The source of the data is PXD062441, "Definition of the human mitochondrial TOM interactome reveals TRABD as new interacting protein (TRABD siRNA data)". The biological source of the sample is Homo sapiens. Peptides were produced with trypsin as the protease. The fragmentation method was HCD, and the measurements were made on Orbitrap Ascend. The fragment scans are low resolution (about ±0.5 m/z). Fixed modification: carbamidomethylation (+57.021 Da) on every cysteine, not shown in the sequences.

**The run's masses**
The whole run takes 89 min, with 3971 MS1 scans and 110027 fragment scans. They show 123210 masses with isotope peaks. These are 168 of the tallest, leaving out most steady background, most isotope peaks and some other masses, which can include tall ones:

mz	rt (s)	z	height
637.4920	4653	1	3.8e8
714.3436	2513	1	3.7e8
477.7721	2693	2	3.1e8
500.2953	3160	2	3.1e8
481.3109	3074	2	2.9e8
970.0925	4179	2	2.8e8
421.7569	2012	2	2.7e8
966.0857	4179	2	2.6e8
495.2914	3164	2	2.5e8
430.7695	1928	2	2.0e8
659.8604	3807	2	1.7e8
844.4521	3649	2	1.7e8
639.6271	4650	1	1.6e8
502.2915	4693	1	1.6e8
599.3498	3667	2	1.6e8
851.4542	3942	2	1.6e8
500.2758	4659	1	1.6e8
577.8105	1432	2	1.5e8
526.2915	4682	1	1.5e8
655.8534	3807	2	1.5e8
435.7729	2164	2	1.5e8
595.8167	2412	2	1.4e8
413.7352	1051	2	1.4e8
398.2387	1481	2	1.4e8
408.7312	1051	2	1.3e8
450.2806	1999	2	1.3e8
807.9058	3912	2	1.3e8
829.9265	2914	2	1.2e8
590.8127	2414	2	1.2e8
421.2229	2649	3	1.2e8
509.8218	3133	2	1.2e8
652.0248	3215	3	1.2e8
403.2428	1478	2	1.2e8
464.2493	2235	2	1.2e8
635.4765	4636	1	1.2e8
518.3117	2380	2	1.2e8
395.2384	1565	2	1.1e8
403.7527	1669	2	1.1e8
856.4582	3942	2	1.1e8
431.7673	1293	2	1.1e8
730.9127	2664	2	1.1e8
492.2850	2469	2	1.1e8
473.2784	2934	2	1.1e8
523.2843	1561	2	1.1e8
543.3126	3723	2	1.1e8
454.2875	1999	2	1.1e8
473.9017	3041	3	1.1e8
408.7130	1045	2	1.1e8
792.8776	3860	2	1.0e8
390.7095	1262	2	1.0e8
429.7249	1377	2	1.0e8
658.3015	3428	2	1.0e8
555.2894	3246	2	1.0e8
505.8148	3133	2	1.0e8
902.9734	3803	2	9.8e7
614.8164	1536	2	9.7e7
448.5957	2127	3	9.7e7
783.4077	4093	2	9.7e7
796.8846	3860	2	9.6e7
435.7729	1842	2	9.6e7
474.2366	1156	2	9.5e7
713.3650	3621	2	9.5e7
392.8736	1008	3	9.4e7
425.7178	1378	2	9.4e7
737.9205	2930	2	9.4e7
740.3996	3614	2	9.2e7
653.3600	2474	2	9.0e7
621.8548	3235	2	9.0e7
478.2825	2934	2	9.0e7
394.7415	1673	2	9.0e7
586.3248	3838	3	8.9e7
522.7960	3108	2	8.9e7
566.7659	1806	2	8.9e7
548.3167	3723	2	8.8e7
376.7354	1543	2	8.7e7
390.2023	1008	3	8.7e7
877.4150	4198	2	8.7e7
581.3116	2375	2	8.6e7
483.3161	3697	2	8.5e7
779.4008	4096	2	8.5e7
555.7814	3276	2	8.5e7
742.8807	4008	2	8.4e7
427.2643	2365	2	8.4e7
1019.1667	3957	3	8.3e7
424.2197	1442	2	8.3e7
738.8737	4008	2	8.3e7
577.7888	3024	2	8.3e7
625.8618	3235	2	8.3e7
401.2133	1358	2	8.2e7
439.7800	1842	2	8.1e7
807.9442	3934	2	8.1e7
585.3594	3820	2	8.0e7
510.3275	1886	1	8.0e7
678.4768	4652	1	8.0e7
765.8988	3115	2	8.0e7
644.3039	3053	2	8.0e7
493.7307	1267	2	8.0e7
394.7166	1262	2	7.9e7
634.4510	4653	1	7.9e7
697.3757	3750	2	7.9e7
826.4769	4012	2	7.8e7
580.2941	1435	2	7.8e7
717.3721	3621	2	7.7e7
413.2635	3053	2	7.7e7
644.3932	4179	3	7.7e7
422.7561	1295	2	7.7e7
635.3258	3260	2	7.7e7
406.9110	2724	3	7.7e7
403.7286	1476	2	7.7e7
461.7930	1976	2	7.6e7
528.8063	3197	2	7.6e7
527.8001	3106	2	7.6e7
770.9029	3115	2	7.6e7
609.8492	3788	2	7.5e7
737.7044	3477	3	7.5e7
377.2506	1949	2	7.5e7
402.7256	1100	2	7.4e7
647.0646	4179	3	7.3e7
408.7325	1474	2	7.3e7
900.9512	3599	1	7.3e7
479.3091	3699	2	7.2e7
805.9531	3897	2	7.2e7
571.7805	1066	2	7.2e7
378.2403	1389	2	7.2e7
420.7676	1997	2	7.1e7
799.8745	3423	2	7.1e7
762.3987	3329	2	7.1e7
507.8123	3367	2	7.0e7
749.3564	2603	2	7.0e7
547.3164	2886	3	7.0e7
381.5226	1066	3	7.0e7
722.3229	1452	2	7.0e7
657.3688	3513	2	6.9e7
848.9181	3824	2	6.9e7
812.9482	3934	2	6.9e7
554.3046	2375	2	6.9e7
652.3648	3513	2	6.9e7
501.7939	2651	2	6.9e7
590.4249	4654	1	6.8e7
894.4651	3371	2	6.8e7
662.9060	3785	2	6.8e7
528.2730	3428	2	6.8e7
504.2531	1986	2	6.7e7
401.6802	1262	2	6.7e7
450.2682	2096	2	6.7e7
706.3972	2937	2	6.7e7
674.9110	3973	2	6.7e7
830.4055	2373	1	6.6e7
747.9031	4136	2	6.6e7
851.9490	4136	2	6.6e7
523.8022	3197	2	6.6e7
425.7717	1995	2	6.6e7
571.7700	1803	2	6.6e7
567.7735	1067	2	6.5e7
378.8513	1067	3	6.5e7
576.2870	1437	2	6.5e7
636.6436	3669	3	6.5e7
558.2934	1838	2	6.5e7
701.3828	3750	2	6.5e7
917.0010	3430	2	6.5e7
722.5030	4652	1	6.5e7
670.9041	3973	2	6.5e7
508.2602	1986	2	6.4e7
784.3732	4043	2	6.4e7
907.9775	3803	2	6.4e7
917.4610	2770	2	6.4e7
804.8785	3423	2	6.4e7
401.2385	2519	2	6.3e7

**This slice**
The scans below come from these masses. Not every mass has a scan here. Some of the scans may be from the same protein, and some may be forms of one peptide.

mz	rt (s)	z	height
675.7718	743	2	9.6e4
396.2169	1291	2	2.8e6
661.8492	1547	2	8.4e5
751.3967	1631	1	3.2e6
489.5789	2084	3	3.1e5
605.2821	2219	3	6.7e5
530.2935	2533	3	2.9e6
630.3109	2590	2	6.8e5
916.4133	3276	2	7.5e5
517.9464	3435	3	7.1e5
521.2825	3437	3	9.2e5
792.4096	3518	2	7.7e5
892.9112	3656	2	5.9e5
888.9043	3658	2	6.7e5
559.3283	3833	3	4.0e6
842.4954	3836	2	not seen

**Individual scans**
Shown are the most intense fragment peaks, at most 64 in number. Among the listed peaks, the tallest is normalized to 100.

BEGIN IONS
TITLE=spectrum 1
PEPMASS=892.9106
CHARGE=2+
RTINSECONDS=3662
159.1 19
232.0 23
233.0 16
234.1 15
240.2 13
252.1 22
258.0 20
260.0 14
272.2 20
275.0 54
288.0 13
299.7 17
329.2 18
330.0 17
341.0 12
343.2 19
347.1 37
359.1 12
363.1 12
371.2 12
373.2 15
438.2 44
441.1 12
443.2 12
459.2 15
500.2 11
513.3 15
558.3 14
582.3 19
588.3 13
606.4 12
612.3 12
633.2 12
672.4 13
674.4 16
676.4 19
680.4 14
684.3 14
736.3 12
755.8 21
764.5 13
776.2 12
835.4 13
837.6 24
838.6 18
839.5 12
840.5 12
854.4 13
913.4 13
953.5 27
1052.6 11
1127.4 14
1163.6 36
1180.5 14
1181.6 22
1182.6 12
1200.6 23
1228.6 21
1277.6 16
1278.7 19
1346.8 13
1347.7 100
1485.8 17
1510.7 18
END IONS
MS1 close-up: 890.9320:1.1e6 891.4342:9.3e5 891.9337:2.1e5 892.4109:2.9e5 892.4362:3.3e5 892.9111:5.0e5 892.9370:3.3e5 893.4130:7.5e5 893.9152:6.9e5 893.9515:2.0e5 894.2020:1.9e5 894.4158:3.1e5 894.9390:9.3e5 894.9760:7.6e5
Top candidate: NCYPSPLNYYNFPK[Label:13C(6)15N(2)] (confident, 99%)
From: Methionine aminopeptidase 1 (METAP1, P53582)
Identified fragments:
252.1,y2
258.0,b2-17
275.0,b2
438.2,b3
513.3,y4
582.3,y9^2
674.4,y11^2
676.4,y5
953.5,y7
1163.6,y9
1347.7,y11
1510.7,y12

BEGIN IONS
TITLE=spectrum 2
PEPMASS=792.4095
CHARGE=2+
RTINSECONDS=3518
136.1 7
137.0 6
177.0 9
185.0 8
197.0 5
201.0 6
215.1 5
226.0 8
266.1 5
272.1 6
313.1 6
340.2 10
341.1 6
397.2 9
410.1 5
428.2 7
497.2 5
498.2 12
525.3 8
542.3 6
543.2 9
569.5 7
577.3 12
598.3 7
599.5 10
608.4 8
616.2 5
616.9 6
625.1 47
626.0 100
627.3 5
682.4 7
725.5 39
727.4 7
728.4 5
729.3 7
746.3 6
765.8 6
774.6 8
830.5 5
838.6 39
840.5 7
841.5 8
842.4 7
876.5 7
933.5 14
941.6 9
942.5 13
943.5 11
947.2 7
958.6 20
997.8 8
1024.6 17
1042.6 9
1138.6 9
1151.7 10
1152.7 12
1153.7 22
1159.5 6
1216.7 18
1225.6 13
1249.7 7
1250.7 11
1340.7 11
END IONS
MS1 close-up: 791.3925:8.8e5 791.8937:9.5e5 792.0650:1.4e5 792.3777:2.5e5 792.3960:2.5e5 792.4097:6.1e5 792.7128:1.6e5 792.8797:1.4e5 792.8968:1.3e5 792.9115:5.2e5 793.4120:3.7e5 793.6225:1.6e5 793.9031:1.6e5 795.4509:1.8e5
Top candidate: GSVDSNWIVGATLEK[Label:13C(6)15N(2)] (confident, 99%)
From: Mitochondrial import receptor subunit TOM40 homolog (TOMM40, O96008)
Identified fragments:
226.0,b3-18
266.1,y2-18
397.2,y3
428.2,b5-18
498.2,y4
542.3,b6-18
543.2,b6-17
608.4,y6-18
725.5,y7
729.3,b7-17
746.3,b7
838.6,y8
841.5,b8-18
958.6,b9
1024.6,y9
1138.6,y10
1159.5,a12
1225.6,y11
1340.7,y12

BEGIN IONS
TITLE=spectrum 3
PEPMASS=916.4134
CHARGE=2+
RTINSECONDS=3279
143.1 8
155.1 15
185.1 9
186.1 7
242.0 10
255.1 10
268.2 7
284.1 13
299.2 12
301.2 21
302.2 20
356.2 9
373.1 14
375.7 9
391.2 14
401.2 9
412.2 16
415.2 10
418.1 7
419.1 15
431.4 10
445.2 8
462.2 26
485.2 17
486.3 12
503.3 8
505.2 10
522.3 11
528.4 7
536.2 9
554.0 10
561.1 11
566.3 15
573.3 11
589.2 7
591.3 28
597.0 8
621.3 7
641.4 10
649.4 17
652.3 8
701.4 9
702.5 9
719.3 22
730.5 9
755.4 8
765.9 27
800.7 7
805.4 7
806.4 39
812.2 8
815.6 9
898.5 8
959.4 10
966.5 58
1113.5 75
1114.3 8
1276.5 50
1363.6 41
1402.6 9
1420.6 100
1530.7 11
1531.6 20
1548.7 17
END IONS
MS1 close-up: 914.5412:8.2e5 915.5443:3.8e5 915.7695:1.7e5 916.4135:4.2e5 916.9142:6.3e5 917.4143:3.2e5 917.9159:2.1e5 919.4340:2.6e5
Top candidate: LGIQGSYFCSQECFK[Label:13C(6)15N(2)] (confident, 99%)
From: Methionine aminopeptidase 1 (METAP1, P53582)
Identified fragments:
143.1,a2
155.1,y1
284.1,b3
412.2,b4
445.2,y3-17
462.2,y3
528.4,a6
573.3,y4-18
591.3,y4
701.4,b7-18 or y5-18
719.3,y5 or b7
806.4,y6
966.5,y7
1113.5,y8
1114.3,y8 M+1
1276.5,y9
1363.6,y10
1402.6,y11-18
1420.6,y11
1530.7,b13
1531.6,y12-17
1548.7,y12

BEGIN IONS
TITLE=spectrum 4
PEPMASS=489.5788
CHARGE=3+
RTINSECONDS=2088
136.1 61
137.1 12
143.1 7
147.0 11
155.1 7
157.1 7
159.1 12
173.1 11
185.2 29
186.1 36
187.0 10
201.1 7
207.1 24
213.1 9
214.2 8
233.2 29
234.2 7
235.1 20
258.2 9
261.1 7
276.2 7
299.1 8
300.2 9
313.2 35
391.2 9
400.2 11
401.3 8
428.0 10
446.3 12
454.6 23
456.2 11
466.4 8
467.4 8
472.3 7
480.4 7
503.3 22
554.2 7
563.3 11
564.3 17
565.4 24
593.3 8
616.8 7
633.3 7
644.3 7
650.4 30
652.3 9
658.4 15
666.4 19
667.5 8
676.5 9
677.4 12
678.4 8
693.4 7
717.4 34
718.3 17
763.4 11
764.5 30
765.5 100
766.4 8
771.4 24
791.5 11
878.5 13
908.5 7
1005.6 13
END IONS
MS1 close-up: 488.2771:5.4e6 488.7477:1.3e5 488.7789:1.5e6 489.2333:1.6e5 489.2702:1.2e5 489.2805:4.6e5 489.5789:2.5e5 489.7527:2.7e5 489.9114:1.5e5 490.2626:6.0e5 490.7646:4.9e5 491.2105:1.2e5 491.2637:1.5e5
Top candidate: YAINPHLTEDQR[Label:13C(6)15N(4)] (confident, 99%)
From: RNA-binding protein NOB1 (NOB1, Q9ULX3)
Identified fragments:
136.1,imm. Y
157.1,y2^2
185.2,y1
207.1,a2
235.1,b2
313.2,y2
503.3,y8^2
616.8,y10^2
652.3,y11^2
658.4,y5
771.4,y6
791.5,b7-18
908.5,y7
1005.6,y8

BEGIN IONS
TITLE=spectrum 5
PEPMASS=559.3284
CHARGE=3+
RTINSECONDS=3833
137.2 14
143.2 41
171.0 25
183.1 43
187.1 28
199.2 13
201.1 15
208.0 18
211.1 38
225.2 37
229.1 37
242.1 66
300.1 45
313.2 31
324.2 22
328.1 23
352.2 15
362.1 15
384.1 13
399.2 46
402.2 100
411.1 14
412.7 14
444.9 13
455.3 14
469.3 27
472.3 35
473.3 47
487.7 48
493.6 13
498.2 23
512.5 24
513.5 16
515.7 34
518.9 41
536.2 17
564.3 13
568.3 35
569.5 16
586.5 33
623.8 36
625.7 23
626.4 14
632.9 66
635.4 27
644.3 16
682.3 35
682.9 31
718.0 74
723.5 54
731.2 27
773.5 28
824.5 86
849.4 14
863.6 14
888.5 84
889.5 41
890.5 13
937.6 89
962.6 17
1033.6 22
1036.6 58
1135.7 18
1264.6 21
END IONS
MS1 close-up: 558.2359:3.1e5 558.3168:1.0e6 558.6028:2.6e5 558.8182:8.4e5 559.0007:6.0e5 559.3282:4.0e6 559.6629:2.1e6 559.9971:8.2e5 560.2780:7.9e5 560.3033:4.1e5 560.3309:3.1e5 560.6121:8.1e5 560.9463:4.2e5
Top candidate: LQAVEVVITHLAPGTK (confident, 99%)
From: Calcium-regulated heat-stable protein 1 (CARHSP1, Q9Y2V2)
Identified fragments:
225.2,b2-17
242.1,b2
313.2,b3
362.1,y7^2
402.2,y4
412.7,y8^2
455.3,y5-18 or y13^3
469.3,y9^2
473.3,y5
518.9,y10^2
568.3,y11^2
586.5,y6
632.9,y12^2
682.3,y13^2
718.0,y14^2
723.5,y7
824.5,y8
937.6,y9
1036.6,y10
1135.7,y11
1264.6,y12

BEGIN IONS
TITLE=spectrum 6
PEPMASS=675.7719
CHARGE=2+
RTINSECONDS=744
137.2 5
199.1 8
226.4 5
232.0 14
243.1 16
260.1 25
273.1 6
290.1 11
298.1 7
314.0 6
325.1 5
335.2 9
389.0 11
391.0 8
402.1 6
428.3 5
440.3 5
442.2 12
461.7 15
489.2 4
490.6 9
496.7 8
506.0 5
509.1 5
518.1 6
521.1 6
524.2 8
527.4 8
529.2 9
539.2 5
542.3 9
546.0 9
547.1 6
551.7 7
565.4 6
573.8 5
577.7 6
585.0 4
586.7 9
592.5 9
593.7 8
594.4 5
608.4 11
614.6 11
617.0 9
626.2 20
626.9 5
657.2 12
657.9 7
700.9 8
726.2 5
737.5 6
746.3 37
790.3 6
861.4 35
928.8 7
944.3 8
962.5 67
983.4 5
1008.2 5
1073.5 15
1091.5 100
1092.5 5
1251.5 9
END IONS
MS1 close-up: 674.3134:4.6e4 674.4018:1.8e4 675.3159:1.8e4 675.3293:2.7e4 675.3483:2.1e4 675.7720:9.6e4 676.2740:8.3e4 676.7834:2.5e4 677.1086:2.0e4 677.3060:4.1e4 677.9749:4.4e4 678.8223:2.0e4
Top candidate: VCETDGCSSEAK[Label:13C(6)15N(2)] (confident, 99%)
From: Methionine aminopeptidase 1 (METAP1, P53582)
Identified fragments:
137.2,y1-18
226.4,y2
232.0,a2
260.1,b2
389.0,b3
442.2,y4
529.2,y5
626.2,y11^2
746.3,y7
861.4,y8
944.3,y9-18
962.5,y9
1073.5,y10-18
1091.5,y10
1092.5,y10 M+1
1251.5,y11

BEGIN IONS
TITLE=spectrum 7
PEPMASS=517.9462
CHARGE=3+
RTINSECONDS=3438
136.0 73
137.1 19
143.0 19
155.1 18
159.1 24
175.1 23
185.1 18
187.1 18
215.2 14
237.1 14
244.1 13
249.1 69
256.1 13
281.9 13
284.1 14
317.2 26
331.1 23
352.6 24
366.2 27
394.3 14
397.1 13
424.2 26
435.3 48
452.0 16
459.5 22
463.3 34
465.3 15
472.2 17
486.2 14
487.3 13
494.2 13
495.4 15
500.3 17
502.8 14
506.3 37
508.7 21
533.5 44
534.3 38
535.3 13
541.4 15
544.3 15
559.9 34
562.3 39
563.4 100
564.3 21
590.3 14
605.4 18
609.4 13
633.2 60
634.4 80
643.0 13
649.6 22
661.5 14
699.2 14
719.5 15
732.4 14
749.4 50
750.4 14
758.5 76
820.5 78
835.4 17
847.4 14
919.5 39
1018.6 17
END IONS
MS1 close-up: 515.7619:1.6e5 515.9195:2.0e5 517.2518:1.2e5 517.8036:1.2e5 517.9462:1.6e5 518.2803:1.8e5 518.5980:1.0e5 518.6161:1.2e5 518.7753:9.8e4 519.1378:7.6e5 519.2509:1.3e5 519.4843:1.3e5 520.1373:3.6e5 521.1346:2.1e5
Top candidate: APVEHVVADAGAFLR (confident, 99%)
From: RNA-binding protein NOB1 (NOB1, Q9ULX3)
Identified fragments:
175.1,y1
317.2,b6^2
397.1,b4
435.3,y3
486.2,b10-18^2
495.4,b10^2
506.3,y4
563.4,y5
564.3,y5 M+1
605.4,a6
634.4,y6
643.0,y12^2
732.4,b7 or y7-17
749.4,y7
750.4,y7 M+1
820.5,y8
919.5,y9
1018.6,y10

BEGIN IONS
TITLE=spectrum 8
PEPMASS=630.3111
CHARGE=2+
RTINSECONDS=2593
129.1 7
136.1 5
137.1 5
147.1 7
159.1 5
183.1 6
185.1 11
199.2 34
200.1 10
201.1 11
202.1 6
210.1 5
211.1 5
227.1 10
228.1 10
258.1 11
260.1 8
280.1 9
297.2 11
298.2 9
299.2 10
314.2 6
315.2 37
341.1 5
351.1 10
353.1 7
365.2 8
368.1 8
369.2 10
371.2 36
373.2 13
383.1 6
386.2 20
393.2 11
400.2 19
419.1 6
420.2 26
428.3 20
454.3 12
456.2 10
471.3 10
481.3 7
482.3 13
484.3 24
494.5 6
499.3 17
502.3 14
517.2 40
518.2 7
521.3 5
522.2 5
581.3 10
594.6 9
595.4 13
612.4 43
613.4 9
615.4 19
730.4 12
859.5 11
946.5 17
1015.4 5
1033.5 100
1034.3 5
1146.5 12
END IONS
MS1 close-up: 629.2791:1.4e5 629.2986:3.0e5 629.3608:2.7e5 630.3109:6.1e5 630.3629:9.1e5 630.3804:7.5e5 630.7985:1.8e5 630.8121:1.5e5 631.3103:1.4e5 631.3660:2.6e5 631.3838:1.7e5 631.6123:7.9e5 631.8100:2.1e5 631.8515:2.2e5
Top candidate: LLSSEDIEGMR[Label:13C(6)15N(4)] (confident, 99%)
From: Methionine aminopeptidase 1 (METAP1, P53582)
Identified fragments:
185.1,y1
199.2,a2
227.1,b2
297.2,b3-17
299.2,y2-17 or y5-18^2
314.2,b3
373.2,y3
383.1,b4-18
484.3,y4-18
502.3,y4
517.2,y9^2
615.4,y5
730.4,y6
859.5,y7
946.5,y8
1033.5,y9
1034.3,y9 M+1
1146.5,y10

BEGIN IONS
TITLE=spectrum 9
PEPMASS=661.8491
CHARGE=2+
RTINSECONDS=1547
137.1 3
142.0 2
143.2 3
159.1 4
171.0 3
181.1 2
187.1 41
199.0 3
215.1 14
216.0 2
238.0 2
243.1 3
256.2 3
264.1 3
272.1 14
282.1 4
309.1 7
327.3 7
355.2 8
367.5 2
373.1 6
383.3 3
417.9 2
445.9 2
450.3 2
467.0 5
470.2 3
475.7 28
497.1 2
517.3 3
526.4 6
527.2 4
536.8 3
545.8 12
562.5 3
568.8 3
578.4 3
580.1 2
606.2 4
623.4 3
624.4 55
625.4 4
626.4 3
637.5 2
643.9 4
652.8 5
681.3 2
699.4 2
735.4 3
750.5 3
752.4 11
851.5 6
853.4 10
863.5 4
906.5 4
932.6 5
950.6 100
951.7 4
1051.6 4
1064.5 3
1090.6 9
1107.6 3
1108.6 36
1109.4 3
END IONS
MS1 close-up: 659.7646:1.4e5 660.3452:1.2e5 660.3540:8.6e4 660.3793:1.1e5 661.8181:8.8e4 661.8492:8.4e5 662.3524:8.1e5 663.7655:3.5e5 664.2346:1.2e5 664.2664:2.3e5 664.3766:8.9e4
Top candidate: TLGTPTQPGSTPR[Label:13C(6)15N(4)] (confident, 99%)
From: Nucleoporin NUP35 (NUP35, Q8NFH5)
Identified fragments:
187.1,a2
215.1,b2
272.1,b3
282.1,y2
355.2,b4-18
373.1,b4
383.3,y3
475.7,y9^2
526.4,y10^2
545.8,y11-18^2
606.2,y6-18
624.4,y6
625.4,y6 M+1
652.8,parent-18^2
681.3,b7-18
699.4,b7
735.4,y7-17
752.4,y7
853.4,y8 or b9
950.6,y9
951.7,y9 M+1
1051.6,y10
1090.6,y11-18
1108.6,y11
1109.4,y11 M+1

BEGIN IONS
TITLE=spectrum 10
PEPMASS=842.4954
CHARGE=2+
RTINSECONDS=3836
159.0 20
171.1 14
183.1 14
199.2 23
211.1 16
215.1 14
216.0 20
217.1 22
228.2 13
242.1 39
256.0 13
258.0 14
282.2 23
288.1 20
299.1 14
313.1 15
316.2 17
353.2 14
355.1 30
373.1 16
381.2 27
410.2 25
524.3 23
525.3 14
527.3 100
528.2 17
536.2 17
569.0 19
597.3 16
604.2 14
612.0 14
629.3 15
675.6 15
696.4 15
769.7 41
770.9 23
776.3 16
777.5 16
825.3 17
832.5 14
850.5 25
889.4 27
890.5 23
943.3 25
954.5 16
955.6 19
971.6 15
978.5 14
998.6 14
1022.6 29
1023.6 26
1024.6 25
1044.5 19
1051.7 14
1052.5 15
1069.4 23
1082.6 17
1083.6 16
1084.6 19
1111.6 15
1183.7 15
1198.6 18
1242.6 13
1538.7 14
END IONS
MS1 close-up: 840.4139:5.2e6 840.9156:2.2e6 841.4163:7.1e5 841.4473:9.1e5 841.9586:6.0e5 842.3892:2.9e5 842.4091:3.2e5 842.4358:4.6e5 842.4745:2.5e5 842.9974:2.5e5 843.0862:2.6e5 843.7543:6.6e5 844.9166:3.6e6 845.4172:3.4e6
Top candidate: no confident match

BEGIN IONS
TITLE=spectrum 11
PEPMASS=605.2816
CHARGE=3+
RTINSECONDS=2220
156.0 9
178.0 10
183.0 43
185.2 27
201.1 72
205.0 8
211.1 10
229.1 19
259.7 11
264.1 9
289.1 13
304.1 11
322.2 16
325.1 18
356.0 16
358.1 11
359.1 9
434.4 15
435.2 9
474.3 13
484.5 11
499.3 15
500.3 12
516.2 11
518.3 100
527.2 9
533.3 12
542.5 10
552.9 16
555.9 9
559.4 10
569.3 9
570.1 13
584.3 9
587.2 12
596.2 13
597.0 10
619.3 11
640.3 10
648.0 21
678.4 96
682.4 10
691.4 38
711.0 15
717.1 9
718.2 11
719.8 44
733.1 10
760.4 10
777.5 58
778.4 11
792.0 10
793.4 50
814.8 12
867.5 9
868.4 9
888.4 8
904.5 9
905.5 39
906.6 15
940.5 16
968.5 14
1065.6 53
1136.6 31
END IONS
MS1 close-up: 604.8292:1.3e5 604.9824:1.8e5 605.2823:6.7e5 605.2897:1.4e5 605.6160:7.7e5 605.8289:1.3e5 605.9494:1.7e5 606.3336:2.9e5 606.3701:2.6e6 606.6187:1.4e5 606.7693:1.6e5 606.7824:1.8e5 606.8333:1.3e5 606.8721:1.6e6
Top candidate: EVFGSGTACQVCPVHR[Label:13C(6)15N(4)] (confident, 99%)
From: Branched-chain-amino-acid aminotransferase, mitochondrial (BCAT2, O15382)
Identified fragments:
185.2,y1
201.1,a2
211.1,b2-18 or y3^2
229.1,b2
259.7,y4^2
322.2,y2
518.3,y4
533.3,y8^2
619.3,y10^2
648.0,y11^2
678.4,y5 or b7
691.4,y12^2
719.8,y13^2
760.4,y6-17
777.5,y6
778.4,y6 M+1
793.4,y14^2
905.5,y7
906.6,y7 M+1
1065.6,y8
1136.6,y9

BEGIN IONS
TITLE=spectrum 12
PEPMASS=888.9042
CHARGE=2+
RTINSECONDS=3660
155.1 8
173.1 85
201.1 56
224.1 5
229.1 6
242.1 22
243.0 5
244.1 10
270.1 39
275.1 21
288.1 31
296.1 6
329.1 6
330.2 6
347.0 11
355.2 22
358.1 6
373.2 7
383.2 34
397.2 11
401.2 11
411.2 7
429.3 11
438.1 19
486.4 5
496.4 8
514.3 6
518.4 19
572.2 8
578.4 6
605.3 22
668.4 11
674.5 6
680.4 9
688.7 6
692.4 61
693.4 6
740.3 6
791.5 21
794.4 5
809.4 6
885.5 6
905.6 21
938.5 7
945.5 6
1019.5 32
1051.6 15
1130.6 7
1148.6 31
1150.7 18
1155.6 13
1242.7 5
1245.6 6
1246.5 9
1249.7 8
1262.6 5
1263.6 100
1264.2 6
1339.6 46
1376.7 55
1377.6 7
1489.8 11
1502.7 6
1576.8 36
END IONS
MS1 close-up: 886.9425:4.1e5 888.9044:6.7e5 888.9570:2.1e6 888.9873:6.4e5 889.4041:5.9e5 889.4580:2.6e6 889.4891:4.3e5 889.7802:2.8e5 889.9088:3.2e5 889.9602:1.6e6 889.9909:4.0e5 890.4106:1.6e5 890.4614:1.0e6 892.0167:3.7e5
Relative to scan 1, the neutral mass is about 8.01 Da lighter. Shared peaks include scan 1's b2 and b3. Moved by the same mass, divided by the ion's charge: scan 1's y2 to 244.1, y5 to 668.4, y7 to 945.5, y9 to 1155.6, y9^2 to 578.4.
Top candidate: NCYPSPLNYYNFPK (probable, 90%)
From: Methionine aminopeptidase 1 (METAP1, P53582)
Identified fragments:
244.1,y2
275.1,b2
373.2,y3-18
438.1,b3
518.4,b4-17
578.4,y9^2
605.3,b5-17
668.4,y5
945.5,y7
1155.6,y9
1242.7,y10
1339.6,y11
1502.7,y12

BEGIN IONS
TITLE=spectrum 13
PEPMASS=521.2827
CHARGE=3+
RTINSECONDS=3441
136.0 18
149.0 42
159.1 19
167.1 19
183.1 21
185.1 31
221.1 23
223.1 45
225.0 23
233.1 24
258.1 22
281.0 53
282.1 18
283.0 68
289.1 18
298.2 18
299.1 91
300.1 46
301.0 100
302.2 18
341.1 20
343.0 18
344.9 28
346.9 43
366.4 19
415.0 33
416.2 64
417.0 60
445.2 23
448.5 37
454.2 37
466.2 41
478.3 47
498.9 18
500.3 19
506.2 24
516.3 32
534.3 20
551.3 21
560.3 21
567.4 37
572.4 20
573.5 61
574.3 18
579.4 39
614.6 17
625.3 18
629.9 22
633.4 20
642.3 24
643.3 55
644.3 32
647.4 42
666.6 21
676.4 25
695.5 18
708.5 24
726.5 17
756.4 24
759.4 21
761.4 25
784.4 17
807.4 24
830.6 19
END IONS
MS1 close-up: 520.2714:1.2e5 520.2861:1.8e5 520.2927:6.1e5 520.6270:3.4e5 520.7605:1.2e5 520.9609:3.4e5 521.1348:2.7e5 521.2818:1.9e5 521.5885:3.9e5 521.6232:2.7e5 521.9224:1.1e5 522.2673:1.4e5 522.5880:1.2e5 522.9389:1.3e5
Relative to scan 7, the neutral mass is about 10.01 Da heavier. Moved by the same mass: that scan's y1 to 185.1, y3 to 445.2, y4 to 516.3, y5 to 573.5, y7 to 759.4.
Top candidate: APVEHVVADAGAFLR[Label:13C(6)15N(4)] (confident, 99%)
From: RNA-binding protein NOB1 (NOB1, Q9ULX3)
Identified fragments:
185.1,y1
298.2,y2
416.2,y8^2
445.2,y3
516.3,y4
534.3,b5
573.5,y5
574.3,y5 M+1
633.4,b6
759.4,y7
830.6,y8

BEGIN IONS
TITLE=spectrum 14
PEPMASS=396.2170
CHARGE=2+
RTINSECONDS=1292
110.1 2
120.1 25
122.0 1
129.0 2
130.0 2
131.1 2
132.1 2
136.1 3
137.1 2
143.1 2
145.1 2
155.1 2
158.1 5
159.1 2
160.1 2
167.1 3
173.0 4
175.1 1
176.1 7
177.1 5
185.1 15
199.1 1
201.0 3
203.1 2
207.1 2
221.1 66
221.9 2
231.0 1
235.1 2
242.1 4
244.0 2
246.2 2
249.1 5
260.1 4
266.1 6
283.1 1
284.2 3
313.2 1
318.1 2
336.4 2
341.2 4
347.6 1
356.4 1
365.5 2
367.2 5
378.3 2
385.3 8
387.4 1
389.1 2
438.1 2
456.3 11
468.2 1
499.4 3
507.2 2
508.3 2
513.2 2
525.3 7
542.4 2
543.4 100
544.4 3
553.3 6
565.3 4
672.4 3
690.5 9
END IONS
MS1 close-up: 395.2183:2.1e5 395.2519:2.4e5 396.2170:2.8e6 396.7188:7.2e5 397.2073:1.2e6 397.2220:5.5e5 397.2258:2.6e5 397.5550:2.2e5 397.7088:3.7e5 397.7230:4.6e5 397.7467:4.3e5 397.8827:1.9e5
Top candidate: TFSATVR[Label:13C(6)15N(4)] (confident, 99%)
From: Calcium-regulated heat-stable protein 1 (CARHSP1, Q9Y2V2)
Identified fragments:
120.1,imm. F
167.1,y1-18
185.1,y1
221.1,a2
249.1,b2
284.2,y2
367.2,y3-18
385.3,y3
456.3,y4
525.3,y5-18
543.4,y5
544.4,y5 M+1
672.4,y6-18
690.5,y6

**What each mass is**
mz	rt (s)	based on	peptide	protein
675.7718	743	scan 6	VCETDGCSSEAK[Label:13C(6)15N(2)]	METAP1
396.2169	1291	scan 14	TFSATVR[Label:13C(6)15N(4)]	CARHSP1
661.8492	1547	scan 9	TLGTPTQPGSTPR[Label:13C(6)15N(4)]	NUP35
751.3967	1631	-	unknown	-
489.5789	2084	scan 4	YAINPHLTEDQR[Label:13C(6)15N(4)]	NOB1
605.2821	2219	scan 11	EVFGSGTACQVCPVHR[Label:13C(6)15N(4)]	BCAT2
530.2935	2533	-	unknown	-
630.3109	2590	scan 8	LLSSEDIEGMR[Label:13C(6)15N(4)]	METAP1
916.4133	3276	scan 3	LGIQGSYFCSQECFK[Label:13C(6)15N(2)]	METAP1
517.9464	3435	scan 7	APVEHVVADAGAFLR	NOB1
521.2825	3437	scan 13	APVEHVVADAGAFLR[Label:13C(6)15N(4)]	NOB1
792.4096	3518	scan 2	GSVDSNWIVGATLEK[Label:13C(6)15N(2)]	TOMM40
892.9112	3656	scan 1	NCYPSPLNYYNFPK[Label:13C(6)15N(2)]	METAP1
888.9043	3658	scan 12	NCYPSPLNYYNFPK	METAP1
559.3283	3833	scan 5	LQAVEVVITHLAPGTK	CARHSP1
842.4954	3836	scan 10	unknown	-

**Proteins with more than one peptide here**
- Scans 1, 3, 6, 8 and 12: 4 peptides of Methionine aminopeptidase 1 (METAP1, P53582). These scans cover residues 8-19, 28-42, 130-140 and 178-191 of its 386 residues.
- Scans 4, 7 and 13: 2 peptides of RNA-binding protein NOB1 (NOB1, Q9ULX3). These scans cover residues 2-16 and 334-345 of its 412 residues.
- Scans 5 and 14: 2 peptides of Calcium-regulated heat-stable protein 1 (CARHSP1, Q9Y2V2). These scans cover residues 50-56 and 121-136 of its 147 residues.